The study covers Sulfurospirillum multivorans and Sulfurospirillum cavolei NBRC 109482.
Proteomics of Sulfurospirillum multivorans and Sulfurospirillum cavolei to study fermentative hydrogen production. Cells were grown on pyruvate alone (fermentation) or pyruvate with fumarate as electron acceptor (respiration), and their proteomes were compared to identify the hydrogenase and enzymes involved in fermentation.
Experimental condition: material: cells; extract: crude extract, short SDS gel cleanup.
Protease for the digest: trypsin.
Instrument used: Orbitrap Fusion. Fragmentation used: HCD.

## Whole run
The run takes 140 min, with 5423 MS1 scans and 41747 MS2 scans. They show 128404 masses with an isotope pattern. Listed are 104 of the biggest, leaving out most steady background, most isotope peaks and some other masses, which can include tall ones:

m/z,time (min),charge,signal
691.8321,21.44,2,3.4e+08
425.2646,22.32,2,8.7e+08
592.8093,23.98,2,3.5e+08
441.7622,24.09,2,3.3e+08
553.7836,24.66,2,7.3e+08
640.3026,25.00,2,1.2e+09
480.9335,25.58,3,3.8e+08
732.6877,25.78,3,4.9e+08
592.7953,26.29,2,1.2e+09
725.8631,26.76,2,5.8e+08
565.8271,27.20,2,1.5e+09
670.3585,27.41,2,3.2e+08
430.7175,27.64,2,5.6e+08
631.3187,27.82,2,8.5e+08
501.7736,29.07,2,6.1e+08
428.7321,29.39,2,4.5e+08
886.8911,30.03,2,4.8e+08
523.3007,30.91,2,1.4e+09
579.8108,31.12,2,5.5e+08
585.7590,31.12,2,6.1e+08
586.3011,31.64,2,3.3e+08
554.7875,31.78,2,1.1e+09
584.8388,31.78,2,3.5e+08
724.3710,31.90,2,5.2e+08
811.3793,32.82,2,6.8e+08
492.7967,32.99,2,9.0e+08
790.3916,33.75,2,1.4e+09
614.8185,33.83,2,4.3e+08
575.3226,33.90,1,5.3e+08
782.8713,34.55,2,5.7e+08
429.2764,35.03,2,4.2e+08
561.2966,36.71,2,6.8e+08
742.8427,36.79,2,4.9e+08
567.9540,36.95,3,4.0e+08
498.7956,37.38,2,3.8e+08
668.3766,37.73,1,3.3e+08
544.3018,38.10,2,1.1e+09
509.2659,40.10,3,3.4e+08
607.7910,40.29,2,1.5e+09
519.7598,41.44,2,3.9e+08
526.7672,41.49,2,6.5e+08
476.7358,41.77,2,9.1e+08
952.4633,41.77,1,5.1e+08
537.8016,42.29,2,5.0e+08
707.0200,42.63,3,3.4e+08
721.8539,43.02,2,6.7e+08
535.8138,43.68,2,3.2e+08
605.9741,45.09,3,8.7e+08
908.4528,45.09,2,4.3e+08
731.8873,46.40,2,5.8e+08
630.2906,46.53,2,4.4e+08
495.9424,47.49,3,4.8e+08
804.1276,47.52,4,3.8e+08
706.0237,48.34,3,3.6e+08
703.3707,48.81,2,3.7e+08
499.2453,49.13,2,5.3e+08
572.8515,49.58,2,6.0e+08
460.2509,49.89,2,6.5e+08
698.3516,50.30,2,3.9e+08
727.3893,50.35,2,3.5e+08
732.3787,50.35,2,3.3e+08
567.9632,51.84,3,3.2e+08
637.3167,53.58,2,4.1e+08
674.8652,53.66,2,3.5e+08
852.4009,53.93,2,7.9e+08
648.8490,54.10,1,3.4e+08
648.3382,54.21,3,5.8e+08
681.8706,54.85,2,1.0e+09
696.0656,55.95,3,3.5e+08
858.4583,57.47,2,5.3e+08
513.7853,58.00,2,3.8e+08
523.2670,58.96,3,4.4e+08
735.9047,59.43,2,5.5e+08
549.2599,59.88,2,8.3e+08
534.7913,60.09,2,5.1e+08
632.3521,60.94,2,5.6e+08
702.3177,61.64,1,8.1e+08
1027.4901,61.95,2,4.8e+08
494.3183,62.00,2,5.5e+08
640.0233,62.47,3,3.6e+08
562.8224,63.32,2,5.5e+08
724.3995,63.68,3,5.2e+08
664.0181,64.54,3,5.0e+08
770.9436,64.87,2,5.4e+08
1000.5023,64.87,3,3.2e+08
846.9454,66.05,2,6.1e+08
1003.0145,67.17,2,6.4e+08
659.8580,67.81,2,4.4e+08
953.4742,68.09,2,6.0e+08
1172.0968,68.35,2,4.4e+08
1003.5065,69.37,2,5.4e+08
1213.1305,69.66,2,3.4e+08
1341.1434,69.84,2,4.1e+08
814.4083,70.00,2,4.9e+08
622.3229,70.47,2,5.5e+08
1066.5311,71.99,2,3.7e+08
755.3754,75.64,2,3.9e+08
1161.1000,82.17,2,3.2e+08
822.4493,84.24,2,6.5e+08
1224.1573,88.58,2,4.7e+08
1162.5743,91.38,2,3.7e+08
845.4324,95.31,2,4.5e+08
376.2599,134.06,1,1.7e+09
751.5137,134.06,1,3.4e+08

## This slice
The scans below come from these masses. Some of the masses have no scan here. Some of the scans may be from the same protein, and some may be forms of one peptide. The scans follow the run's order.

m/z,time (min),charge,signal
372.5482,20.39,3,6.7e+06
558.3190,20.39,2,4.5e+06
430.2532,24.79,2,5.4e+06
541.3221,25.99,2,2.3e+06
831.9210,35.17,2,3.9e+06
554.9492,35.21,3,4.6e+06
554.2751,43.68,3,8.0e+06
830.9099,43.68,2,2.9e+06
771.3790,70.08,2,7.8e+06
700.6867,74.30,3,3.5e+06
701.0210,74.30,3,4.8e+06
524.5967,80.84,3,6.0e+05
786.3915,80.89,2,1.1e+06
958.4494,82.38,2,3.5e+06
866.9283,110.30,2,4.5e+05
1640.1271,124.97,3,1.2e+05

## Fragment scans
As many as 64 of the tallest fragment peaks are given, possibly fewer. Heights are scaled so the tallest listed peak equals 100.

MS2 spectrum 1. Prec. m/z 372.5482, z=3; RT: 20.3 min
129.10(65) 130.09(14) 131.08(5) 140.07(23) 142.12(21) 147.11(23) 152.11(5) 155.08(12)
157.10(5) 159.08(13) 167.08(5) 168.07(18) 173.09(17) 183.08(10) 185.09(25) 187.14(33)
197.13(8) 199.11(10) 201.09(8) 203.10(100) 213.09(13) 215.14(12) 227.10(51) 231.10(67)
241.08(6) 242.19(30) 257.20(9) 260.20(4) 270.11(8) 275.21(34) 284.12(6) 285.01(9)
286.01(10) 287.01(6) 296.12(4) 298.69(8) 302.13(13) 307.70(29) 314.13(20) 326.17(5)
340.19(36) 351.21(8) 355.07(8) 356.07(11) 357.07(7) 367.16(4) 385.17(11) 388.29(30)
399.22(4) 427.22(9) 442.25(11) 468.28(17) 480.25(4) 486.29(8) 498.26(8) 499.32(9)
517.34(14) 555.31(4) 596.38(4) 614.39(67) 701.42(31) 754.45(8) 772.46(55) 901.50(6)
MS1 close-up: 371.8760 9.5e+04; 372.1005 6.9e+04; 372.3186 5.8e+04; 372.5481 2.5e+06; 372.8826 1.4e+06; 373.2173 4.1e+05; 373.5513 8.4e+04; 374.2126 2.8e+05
Peak identities:
m/z 147.11: y1
m/z 275.21: y2
m/z 388.29: y3
m/z 517.34: y4
m/z 614.39: y5
m/z 307.70: y5^2+
m/z 701.42: y6
m/z 351.21: y6^2+
m/z 772.46: y7
m/z 901.50: y8
m/z 215.14: b2
m/z 129.10: y1-18
m/z 130.09: y1-17
m/z 257.20: y2-18
m/z 499.32: y4-18
m/z 596.38: y5-18
m/z 298.69: y5-18^2+
m/z 754.45: y7-18
m/z 442.25: y8-18^2+
m/z 197.13: b2-18
m/z 326.17: b3-18
m/z 187.14: a2
m/z 284.12: int. TEA-18
m/z 296.12: int. SPE-18
m/z 302.13: int. TEA
m/z 314.13: int. SPE
m/z 340.19: int. PEL
m/z 385.17: int. EASP
m/z 427.22: int. SPEL
m/z 468.28: int. PELK
Peptide matches:
* ITEASPELKK: confident
Protein: ABC transporter substrate-binding protein (SMUL_2517, A0AA86AQ68)

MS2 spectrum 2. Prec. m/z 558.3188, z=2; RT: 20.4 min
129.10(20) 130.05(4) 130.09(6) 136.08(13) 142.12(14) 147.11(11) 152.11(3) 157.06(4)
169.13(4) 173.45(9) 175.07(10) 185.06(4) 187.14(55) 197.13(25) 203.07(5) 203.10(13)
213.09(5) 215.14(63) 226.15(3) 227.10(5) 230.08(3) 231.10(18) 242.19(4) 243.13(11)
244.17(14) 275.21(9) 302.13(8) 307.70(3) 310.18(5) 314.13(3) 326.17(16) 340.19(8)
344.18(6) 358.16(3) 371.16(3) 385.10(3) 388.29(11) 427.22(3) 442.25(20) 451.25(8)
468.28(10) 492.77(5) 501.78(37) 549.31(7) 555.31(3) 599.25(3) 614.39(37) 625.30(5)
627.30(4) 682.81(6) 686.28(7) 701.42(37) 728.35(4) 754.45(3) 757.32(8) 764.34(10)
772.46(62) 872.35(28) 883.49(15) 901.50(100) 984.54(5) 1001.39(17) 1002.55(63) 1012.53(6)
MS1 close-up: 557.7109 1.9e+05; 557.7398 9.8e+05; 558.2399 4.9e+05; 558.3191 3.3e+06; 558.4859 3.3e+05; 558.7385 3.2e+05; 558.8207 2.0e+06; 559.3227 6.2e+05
Same neutral mass as scan 1, in a different charge state and at about the same time. Shared peaks include that scan's y1, y2, y3, y5, y5^2+, y6, y7 and y8.
Peak identities:
m/z 147.11: y1
m/z 275.21: y2
m/z 388.29: y3
m/z 614.39: y5
m/z 307.70: y5^2+
m/z 701.42: y6
m/z 772.46: y7
m/z 901.50: y8
m/z 451.25: y8^2+
m/z 1002.55: y9
m/z 501.78: y9^2+
m/z 215.14: b2
m/z 344.18: b3
m/z 728.35: b7
m/z 129.10: y1-18
m/z 130.09: y1-17
m/z 754.45: y7-18
m/z 883.49: y8-18
m/z 442.25: y8-18^2+
m/z 984.54: y9-18
m/z 492.77: y9-18^2+
m/z 197.13: b2-18
m/z 326.17: b3-18
m/z 187.14: a2
m/z 549.31: prec-18^2+
m/z 203.10: int. TE-28
m/z 213.09: int. TE-18
m/z 227.10: int. PE
m/z 231.10: int. TE
m/z 242.19: int. LK
m/z 302.13: int. TEA
m/z 314.13: int. SPE
m/z 340.19: int. PEL
m/z 427.22: int. SPEL
m/z 468.28: int. PELK
Peptide matches:
* ITEASPELKK: confident
Protein: ABC transporter substrate-binding protein (SMUL_2517, A0AA86AQ68)
Probable co-eluting peptide: IEDASC[+57.0215]EYK (2+, m/z 557.74): b2 243.13, y2 310.18, b3 358.16, y4 599.25, y5 686.28, y6 757.32, y7 872.35, y8 1001.39

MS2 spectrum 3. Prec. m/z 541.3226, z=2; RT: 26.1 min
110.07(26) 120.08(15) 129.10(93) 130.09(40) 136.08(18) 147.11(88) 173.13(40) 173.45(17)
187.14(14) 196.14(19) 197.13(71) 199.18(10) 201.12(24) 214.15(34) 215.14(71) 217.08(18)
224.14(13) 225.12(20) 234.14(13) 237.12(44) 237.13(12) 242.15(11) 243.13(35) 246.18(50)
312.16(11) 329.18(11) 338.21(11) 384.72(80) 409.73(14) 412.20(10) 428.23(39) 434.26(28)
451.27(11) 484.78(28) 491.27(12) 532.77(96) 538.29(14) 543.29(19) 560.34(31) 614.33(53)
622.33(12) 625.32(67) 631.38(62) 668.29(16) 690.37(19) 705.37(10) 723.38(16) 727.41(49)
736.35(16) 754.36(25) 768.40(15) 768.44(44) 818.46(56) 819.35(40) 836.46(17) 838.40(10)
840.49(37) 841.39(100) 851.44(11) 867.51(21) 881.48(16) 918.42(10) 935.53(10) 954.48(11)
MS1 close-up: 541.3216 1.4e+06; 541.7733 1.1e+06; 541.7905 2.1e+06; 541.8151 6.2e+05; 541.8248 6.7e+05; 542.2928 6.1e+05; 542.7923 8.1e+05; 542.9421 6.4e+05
Peak identities:
m/z 147.11: y1
m/z 246.18: y2
m/z 560.34: y6
m/z 631.38: y7
m/z 768.44: y8
m/z 384.72: y8^2+
m/z 867.51: y9
m/z 434.26: y9^2+
m/z 484.78: y10^2+
m/z 215.14: b2
m/z 451.27: b4
m/z 723.38: b8
m/z 836.46: b9
m/z 935.53: b10
m/z 129.10: y1-18
m/z 130.09: y1-17
m/z 197.13: b2-18
m/z 705.37: b8-18
m/z 409.73: b9-18^2+
m/z 187.14: a2
m/z 173.13: int. TV-28
m/z 201.12: int. TV
m/z 237.13: int. VH
m/z 110.07: imm(H)
Peptide matches:
* ITVHAGGSLVK: confident
Protein: ABC transporter substrate-binding protein (SMUL_2517, A0AA86AQ68)
Probable co-eluting peptide: QLSESYEVK (2+, m/z 541.77): b2 242.15, b3 329.18, y4 538.29, y5 625.32, y6 754.36, y7 841.39, y8 954.48

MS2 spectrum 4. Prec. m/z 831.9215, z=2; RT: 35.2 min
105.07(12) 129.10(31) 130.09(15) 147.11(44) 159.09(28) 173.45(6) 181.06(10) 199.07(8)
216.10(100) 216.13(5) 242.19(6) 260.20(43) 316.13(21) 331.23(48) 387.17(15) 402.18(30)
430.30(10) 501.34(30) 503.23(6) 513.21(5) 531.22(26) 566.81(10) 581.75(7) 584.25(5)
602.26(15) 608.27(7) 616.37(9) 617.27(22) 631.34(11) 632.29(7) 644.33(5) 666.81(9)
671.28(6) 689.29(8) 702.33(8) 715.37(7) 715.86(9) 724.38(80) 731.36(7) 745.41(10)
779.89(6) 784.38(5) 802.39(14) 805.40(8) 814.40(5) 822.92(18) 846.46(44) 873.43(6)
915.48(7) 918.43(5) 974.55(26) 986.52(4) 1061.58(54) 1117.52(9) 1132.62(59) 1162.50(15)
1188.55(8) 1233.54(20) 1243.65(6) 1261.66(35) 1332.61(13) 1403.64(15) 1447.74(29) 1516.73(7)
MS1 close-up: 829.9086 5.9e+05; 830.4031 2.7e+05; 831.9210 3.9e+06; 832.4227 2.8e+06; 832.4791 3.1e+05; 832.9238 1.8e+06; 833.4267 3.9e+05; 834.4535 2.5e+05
Peak identities:
m/z 147.11: y1
m/z 260.20: y2
m/z 331.23: y3
m/z 430.30: y4
m/z 501.34: y5
m/z 616.37: y6
m/z 745.41: y7
m/z 846.46: y8
m/z 974.55: y9
m/z 1061.58: y10
m/z 1132.62: y11
m/z 566.81: y11^2+
m/z 1261.66: y12
m/z 631.34: y12^2+
m/z 1447.74: y13
m/z 724.38: y13^2+
m/z 216.10: b2
m/z 402.18: b3
m/z 531.22: b4
m/z 602.26: b5
m/z 689.29: b6
m/z 918.43: b8
m/z 1162.50: b10
m/z 581.75: b10^2+
m/z 1233.54: b11
m/z 617.27: b11^2+
m/z 1332.61: b12
m/z 666.81: b12^2+
m/z 1403.64: b13
m/z 702.33: b13^2+
m/z 1516.73: b14
m/z 129.10: y1-18
m/z 130.09: y1-17
m/z 242.19: y2-18
m/z 1243.65: y12-18
m/z 715.37: y13-18^2+
m/z 715.86: y13-17^2+
m/z 779.89: y14-17^2+
m/z 199.07: b2-17
m/z 513.21: b4-18
m/z 584.25: b5-18
m/z 671.28: b6-18
m/z 608.27: b11-18^2+
m/z 503.23: a4
m/z 822.92: prec-18^2+
m/z 216.13: int. SK
m/z 316.13: int. WE
m/z 387.17: int. WEA
m/z 159.09: imm(W)
Peptide matches:
* SQWEASKTEDAVALK: confident
Protein: ABC transporter substrate-binding protein (SMUL_2517, A0AA86AQ68)

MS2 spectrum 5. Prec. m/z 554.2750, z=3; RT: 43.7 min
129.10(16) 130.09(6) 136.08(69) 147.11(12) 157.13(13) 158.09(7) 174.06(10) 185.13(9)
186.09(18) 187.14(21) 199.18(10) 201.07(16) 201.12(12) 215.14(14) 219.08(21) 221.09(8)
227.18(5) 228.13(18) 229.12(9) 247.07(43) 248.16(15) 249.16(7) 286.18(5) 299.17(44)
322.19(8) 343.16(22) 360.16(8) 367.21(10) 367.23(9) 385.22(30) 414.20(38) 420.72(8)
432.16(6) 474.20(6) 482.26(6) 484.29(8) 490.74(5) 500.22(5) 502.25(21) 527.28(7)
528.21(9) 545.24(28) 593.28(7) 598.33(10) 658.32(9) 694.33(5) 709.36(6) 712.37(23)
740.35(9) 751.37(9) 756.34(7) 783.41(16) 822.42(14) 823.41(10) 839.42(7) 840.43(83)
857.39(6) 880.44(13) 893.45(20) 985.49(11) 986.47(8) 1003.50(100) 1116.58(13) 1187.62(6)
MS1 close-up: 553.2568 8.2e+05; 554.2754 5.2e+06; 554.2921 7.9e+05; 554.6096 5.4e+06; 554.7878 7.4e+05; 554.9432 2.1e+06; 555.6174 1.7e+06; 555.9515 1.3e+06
Peak identities:
m/z 147.11: y1
m/z 248.16: y2
m/z 385.22: y3
m/z 484.29: y4
m/z 598.33: y5
m/z 712.37: y6
m/z 783.41: y7
m/z 840.43: y8
m/z 420.72: y8^2+
m/z 1003.50: y9
m/z 502.25: y9^2+
m/z 1116.58: y10
m/z 1187.62: y11
m/z 247.07: b2
m/z 360.16: b3
m/z 474.20: b4
m/z 545.24: b5
m/z 658.32: b6
m/z 129.10: y1-18
m/z 130.09: y1-17
m/z 367.21: y3-18
m/z 822.42: y8-18
m/z 823.41: y8-17
m/z 985.49: y9-18
m/z 986.47: y9-17
m/z 528.21: b5-17
m/z 219.08: a2
m/z 157.13: int. AI-28
m/z 158.09: int. NA-28
m/z 185.13: int. AI
m/z 186.09: int. NA
m/z 201.12: int. DL-28
m/z 221.09: int. YG
m/z 228.13: int. LN
m/z 229.12: int. DL
m/z 299.17: int. LNA
m/z 343.16: int. DLN
m/z 414.20: int. DLNA
m/z 136.08: imm(Y)
Peptide matches:
* MDLNAIYGANNVHTK: confident
Protein: ABC transporter substrate-binding protein (SMUL_2517, A0AA86AQ68)

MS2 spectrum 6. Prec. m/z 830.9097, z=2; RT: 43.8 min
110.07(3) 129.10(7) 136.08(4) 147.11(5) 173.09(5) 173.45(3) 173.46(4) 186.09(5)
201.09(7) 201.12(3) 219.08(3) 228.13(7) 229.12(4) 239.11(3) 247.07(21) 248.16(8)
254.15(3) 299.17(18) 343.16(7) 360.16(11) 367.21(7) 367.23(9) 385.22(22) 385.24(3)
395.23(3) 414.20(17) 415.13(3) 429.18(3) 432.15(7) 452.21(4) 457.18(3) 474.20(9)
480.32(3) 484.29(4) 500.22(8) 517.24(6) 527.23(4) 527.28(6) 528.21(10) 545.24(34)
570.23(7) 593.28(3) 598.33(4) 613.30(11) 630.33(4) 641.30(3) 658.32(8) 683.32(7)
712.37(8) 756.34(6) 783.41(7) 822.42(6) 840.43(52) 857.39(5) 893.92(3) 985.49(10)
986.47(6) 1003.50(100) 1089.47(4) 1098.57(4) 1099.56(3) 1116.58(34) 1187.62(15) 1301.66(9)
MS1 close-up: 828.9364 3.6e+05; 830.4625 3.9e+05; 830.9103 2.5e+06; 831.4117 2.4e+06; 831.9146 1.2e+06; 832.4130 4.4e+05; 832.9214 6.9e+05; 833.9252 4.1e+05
The same neutral mass as scan 5, in a different charge state and at about the same time. Shared peaks include that scan's y4, y5, y6, y7, y8, y9, y10 and y11.
Peak identities:
m/z 147.11: y1
m/z 248.16: y2
m/z 385.22: y3
m/z 484.29: y4
m/z 598.33: y5
m/z 712.37: y6
m/z 783.41: y7
m/z 840.43: y8
m/z 1003.50: y9
m/z 1116.58: y10
m/z 1187.62: y11
m/z 1301.66: y12
m/z 247.07: b2
m/z 360.16: b3
m/z 474.20: b4
m/z 545.24: b5
m/z 658.32: b6
m/z 129.10: y1-18
m/z 367.21: y3-18
m/z 822.42: y8-18
m/z 985.49: y9-18
m/z 986.47: y9-17
m/z 1098.57: y10-18
m/z 1099.56: y10-17
m/z 457.18: b4-17
m/z 527.23: b5-18
m/z 528.21: b5-17
m/z 641.30: b6-17
m/z 219.08: a2
m/z 517.24: a5
m/z 630.33: a6
m/z 186.09: int. NA
m/z 201.12: int. DL-28
m/z 228.13: int. LN
m/z 229.12: int. DL
m/z 239.11: int. HT
m/z 299.17: int. LNA
m/z 343.16: int. DLN
m/z 414.20: int. DLNA
m/z 110.07: imm(H)
m/z 136.08: imm(Y)
Peptide matches:
* MDLNAIYGANNVHTK: confident
Protein: ABC transporter substrate-binding protein (SMUL_2517, A0AA86AQ68)

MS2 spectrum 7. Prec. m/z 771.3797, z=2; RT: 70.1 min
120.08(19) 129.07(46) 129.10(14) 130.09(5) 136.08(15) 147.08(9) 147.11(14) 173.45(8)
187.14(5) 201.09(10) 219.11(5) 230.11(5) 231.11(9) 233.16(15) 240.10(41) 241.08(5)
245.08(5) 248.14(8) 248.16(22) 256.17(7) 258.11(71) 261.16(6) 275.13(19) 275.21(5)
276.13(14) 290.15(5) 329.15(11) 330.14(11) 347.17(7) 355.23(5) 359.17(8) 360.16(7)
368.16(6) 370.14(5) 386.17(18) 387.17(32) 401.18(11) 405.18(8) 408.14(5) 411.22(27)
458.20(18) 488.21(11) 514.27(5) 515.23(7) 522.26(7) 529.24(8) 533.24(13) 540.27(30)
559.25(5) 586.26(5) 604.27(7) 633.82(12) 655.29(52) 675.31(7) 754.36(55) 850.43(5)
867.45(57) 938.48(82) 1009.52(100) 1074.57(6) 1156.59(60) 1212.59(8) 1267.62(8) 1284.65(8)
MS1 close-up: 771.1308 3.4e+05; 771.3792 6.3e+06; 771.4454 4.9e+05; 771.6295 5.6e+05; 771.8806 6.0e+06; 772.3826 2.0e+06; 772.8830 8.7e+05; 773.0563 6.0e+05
Peak identities:
m/z 147.11: y1
m/z 248.16: y2
m/z 411.22: y3
m/z 540.27: y4
m/z 655.29: y5
m/z 754.36: y6
m/z 867.45: y7
m/z 938.48: y8
m/z 1009.52: y9
m/z 1156.59: y10
m/z 1284.65: y11
m/z 129.07: b2
m/z 258.11: b3
m/z 386.17: b4
m/z 533.24: b5
m/z 604.27: b6
m/z 675.31: b7
m/z 129.10: y1-18
m/z 130.09: y1-17
m/z 522.26: y4-18
m/z 1267.62: y11-17
m/z 633.82: y11-18^2+
m/z 240.10: b3-18
m/z 368.16: b4-18
m/z 515.23: b5-18
m/z 586.26: b6-18
m/z 230.11: a3
m/z 201.09: int. AE
m/z 219.11: int. FA
m/z 245.08: int. DE
m/z 248.14: int. QF-28
m/z 256.17: int. AAL
m/z 276.13: int. QF
m/z 290.15: int. FAA
m/z 329.15: int. AEQ
m/z 347.17: int. QFA
m/z 355.23: int. AALV
m/z 387.17: int. EQF-18
m/z 405.18: int. EQF
m/z 408.14: int. DEY
m/z 120.08: imm(F)
m/z 136.08: imm(Y)
Peptide matches:
* GAEQFAALVDEYTK: confident
Protein: ABC transporter substrate-binding protein (SMUL_2517, A0AA86AQ68)

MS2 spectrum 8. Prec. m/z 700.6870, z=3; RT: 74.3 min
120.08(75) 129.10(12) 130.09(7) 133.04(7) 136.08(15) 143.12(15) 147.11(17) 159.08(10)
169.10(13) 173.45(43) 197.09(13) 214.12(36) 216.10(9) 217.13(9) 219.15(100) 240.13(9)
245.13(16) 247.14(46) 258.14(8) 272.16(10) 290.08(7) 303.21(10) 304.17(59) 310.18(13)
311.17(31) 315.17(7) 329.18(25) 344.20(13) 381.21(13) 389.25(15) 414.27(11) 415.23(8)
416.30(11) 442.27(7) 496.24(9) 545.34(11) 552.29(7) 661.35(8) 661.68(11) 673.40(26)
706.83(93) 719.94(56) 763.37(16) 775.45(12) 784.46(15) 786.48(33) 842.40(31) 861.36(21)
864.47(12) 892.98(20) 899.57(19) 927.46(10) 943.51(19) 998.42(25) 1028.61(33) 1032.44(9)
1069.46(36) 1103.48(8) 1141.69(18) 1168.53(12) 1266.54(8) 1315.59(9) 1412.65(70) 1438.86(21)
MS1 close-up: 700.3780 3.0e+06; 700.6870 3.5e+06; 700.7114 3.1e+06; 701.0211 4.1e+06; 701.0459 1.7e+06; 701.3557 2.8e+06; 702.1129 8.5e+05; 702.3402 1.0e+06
Peak identities:
m/z 147.11: y1
m/z 310.18: y2
m/z 381.21: y3
m/z 496.24: y4
m/z 861.36: y7
m/z 998.42: y8
m/z 1069.46: y9
m/z 1168.53: y10
m/z 1315.59: y11
m/z 1412.65: y12
m/z 706.83: y12^2+
m/z 763.37: y13^2+
m/z 842.40: y15^2+
m/z 927.46: y17^2+
m/z 247.14: b2
m/z 304.17: b3
m/z 129.10: y1-18
m/z 130.09: y1-17
m/z 219.15: a2
m/z 159.08: int. SA
m/z 217.13: int. PF-28
m/z 240.13: int. GIS-18
m/z 245.13: int. PF
m/z 258.14: int. GIS
m/z 272.16: int. ISA
m/z 329.18: int. GISA
m/z 344.20: int. PFV
m/z 415.23: int. PFVA
m/z 552.29: int. PFVAH
m/z 120.08: imm(F)
m/z 136.08: imm(Y)
Peptide matches:
* VFGISALPFVAHSYDDAYK: confident
Protein: ABC transporter substrate-binding protein (SMUL_2517, A0AA86AQ68)
Probable co-eluting peptide: VNTGC[+57.0215]EPSLIEIIQEIRK (3+, m/z 700.38): b2 214.12, y2 303.21, b3 315.17, y3 416.30, y4 545.34, y5 673.40, y6 786.48, y7 899.57, y8 1028.61, y9 1141.69, y12 1438.86

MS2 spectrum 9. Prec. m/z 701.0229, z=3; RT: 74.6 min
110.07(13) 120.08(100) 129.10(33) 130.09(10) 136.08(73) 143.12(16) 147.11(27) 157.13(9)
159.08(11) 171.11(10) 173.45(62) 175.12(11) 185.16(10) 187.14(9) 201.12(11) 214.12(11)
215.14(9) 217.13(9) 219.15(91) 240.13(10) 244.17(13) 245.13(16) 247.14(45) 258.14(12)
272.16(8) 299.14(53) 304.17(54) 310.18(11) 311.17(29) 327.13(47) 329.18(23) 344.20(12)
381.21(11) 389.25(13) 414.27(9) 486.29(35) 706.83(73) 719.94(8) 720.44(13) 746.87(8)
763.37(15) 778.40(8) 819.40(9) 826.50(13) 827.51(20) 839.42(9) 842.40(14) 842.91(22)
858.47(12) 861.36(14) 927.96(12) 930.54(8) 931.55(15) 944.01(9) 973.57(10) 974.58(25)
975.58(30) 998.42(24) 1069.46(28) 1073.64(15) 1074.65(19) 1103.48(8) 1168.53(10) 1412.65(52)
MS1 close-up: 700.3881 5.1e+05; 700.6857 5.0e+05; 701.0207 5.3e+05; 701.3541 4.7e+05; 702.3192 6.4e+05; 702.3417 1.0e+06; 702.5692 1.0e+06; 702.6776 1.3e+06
Peak identities:
m/z 147.11: y1
m/z 310.18: y2
m/z 381.21: y3
m/z 861.36: y7
m/z 998.42: y8
m/z 1069.46: y9
m/z 1168.53: y10
m/z 1412.65: y12
m/z 706.83: y12^2+
m/z 763.37: y13^2+
m/z 842.40: y15^2+
m/z 247.14: b2
m/z 304.17: b3
m/z 129.10: y1-18
m/z 130.09: y1-17
m/z 219.15: a2
m/z 143.12: int. GI-28
m/z 159.08: int. SA
m/z 171.11: int. GI
m/z 201.12: int. IS
m/z 217.13: int. PF-28
m/z 240.13: int. GIS-18
m/z 245.13: int. PF
m/z 258.14: int. GIS
m/z 272.16: int. ISA
m/z 329.18: int. GISA
m/z 344.20: int. PFV
m/z 110.07: imm(H)
m/z 120.08: imm(F)
m/z 136.08: imm(Y)
m/z 842.91: y15^2+ 13C
Peptide matches:
* VFGISALPFVAHSYDDAYK at M+1: confident
Protein: ABC transporter substrate-binding protein (SMUL_2517, A0AA86AQ68)

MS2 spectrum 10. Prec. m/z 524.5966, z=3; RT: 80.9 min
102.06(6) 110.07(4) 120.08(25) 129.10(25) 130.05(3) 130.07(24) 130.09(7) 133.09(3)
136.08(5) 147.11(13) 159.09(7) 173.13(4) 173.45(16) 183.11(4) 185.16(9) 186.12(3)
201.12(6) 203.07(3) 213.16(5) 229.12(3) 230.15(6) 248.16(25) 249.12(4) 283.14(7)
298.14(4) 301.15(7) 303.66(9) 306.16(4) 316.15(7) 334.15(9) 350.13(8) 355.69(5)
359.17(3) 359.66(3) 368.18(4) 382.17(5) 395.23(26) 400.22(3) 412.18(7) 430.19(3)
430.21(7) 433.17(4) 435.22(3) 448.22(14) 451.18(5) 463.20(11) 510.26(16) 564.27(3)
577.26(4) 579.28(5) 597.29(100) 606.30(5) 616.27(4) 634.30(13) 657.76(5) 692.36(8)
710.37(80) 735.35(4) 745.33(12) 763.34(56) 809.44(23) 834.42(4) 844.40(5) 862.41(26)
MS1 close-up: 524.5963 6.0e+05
Peak identities:
m/z 147.11: y1
m/z 248.16: y2
m/z 395.23: y3
m/z 510.26: y4
m/z 597.29: y5
m/z 710.37: y6
m/z 355.69: y6^2+
m/z 809.44: y7
m/z 301.15: b3
m/z 448.22: b4
m/z 634.30: b5
m/z 763.34: b6
m/z 382.17: b6^2+
m/z 862.41: b7
m/z 129.10: y1-18
m/z 130.09: y1-17
m/z 230.15: y2-18
m/z 579.28: y5-18
m/z 692.36: y6-18
m/z 283.14: b3-18
m/z 430.21: b4-18
m/z 745.33: b6-18
m/z 844.40: b7-18
m/z 606.30: a5
m/z 735.35: a6
m/z 834.42: a7
m/z 173.13: int. LS-28
m/z 183.11: int. LS-18
m/z 185.16: int. VL-28
m/z 186.12: int. GK
m/z 201.12: int. LS
m/z 203.07: int. SD
m/z 213.16: int. VL
m/z 229.12: int. EV
m/z 249.12: int. FT
m/z 298.14: int. LSD-18
m/z 306.16: int. FW-28
m/z 316.15: int. LSD
m/z 334.15: int. FW
m/z 350.13: int. SDF
m/z 451.18: int. SDFT
m/z 463.20: int. FWE
m/z 102.06: imm(E)
m/z 120.08: imm(F)
m/z 159.09: imm(W)
Peptide matches:
* DGKFWEVLSDFTK: confident
Protein: ABC transporter substrate-binding protein (SMUL_2517, A0AA86AQ68)

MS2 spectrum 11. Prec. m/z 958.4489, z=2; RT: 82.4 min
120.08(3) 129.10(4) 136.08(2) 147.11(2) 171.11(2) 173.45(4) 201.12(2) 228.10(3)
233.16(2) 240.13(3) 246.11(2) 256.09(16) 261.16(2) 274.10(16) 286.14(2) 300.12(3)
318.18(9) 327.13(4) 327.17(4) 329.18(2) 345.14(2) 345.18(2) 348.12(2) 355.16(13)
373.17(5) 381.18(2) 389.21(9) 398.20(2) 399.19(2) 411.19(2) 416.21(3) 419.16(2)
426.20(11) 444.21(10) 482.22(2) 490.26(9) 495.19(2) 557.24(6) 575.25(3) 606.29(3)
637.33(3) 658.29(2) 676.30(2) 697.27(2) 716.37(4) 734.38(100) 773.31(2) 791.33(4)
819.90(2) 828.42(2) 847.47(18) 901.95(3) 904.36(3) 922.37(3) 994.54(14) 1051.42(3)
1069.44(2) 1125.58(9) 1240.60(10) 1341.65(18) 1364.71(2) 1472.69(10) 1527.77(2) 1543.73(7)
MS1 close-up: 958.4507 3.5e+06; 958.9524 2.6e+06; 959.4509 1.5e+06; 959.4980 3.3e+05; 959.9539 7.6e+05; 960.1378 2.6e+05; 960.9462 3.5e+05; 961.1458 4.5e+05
Peak identities:
m/z 147.11: y1
m/z 261.16: y3
m/z 318.18: y4
m/z 389.21: y5
m/z 490.26: y6
m/z 637.33: y7
m/z 734.38: y8
m/z 847.47: y9
m/z 994.54: y10
m/z 1125.58: y11
m/z 1240.60: y12
m/z 1341.65: y13
m/z 1472.69: y14
m/z 1543.73: y15
m/z 274.10: b3
m/z 373.17: b4
m/z 444.21: b5
m/z 575.25: b6
m/z 676.30: b7
m/z 791.33: b8
m/z 922.37: b9
m/z 1069.44: b10
m/z 129.10: y1-18
m/z 716.37: y8-18
m/z 256.09: b3-18
m/z 355.16: b4-18
m/z 426.20: b5-18
m/z 557.24: b6-18
m/z 658.29: b7-18
m/z 773.31: b8-18
m/z 904.36: b9-18
m/z 1051.42: b10-18
m/z 246.11: a3
m/z 345.18: a4
m/z 416.21: a5
m/z 171.11: int. VA
m/z 201.12: int. TV
m/z 329.18: int. GTVA
m/z 348.12: int. MTD
m/z 419.16: int. AMTD
m/z 495.19: int. TDMF
m/z 120.08: imm(F)
Peptide matches:
* DGTVAMTDMFIPFTAGGGK: confident
Protein: ABC transporter substrate-binding protein (SMUL_2517, A0AA86AQ68)

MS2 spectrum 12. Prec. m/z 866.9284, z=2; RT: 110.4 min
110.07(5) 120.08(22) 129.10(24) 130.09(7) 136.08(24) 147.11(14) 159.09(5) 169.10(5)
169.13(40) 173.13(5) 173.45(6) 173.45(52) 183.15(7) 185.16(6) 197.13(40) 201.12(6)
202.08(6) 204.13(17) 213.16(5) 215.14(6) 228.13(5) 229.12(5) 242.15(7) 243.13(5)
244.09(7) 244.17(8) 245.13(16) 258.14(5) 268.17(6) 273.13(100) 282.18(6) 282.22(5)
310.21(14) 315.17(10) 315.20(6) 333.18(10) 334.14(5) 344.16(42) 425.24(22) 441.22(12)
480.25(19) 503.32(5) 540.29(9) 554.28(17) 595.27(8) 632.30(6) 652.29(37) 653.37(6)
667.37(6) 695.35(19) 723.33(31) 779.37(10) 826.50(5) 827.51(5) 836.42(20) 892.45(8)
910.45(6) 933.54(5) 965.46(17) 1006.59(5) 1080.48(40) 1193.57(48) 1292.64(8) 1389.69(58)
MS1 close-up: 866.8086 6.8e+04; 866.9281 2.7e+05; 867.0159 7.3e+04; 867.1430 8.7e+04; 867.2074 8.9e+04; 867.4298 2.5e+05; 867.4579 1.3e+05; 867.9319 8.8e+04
Peak identities: none made
Peptide matches: none found

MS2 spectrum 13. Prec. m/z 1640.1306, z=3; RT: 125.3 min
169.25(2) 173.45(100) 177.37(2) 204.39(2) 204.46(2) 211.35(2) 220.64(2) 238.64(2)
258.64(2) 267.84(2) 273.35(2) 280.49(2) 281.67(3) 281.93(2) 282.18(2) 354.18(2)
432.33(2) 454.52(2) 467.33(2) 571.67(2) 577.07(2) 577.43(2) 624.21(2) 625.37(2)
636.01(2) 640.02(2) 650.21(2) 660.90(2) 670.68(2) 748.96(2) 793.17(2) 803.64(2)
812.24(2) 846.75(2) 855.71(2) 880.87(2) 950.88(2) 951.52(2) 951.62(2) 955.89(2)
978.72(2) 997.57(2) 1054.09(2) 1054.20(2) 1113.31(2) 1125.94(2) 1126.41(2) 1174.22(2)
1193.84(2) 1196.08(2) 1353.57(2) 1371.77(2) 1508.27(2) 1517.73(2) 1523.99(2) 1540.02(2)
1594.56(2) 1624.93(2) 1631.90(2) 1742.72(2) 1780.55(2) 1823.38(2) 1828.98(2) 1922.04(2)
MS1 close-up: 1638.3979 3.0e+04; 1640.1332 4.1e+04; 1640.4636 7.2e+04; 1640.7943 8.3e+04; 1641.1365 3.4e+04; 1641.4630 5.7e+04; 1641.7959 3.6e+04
Peak identities: none made
Peptide matches: no confident match

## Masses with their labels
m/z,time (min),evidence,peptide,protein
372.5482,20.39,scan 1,ITEASPELKK,ABC transporter substrate-binding protein (A0AA86AQ68)
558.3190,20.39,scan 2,ITEASPELKK,ABC transporter substrate-binding protein (A0AA86AQ68)
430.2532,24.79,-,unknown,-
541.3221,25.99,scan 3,ITVHAGGSLVK,ABC transporter substrate-binding protein (A0AA86AQ68)
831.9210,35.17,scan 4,SQWEASKTEDAVALK,ABC transporter substrate-binding protein (A0AA86AQ68)
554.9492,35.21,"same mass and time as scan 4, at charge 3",SQWEASKTEDAVALK,ABC transporter substrate-binding protein (A0AA86AQ68)
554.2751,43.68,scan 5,MDLNAIYGANNVHTK,ABC transporter substrate-binding protein (A0AA86AQ68)
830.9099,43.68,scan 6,MDLNAIYGANNVHTK,ABC transporter substrate-binding protein (A0AA86AQ68)
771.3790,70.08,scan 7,GAEQFAALVDEYTK,ABC transporter substrate-binding protein (A0AA86AQ68)
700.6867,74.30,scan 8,VFGISALPFVAHSYDDAYK,ABC transporter substrate-binding protein (A0AA86AQ68)
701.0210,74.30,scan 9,VFGISALPFVAHSYDDAYK at M+1,ABC transporter substrate-binding protein (A0AA86AQ68)
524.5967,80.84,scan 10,DGKFWEVLSDFTK,ABC transporter substrate-binding protein (A0AA86AQ68)
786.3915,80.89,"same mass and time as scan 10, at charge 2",DGKFWEVLSDFTK,ABC transporter substrate-binding protein (A0AA86AQ68)
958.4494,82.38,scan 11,DGTVAMTDMFIPFTAGGGK,ABC transporter substrate-binding protein (A0AA86AQ68)
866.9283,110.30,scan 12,unknown,-
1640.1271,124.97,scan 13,unknown,-

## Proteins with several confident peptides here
- Scans 1, 2, 3, 4, 5, 6, 7, 8, 9, 10 and 11: 8 peptides of ABC transporter substrate-binding protein (SMUL_2517, A0AA86AQ68). These scans cover residues 22-50, 55-65, 74-111, 206-218, 256-270 and 279-288 of its 319 residues.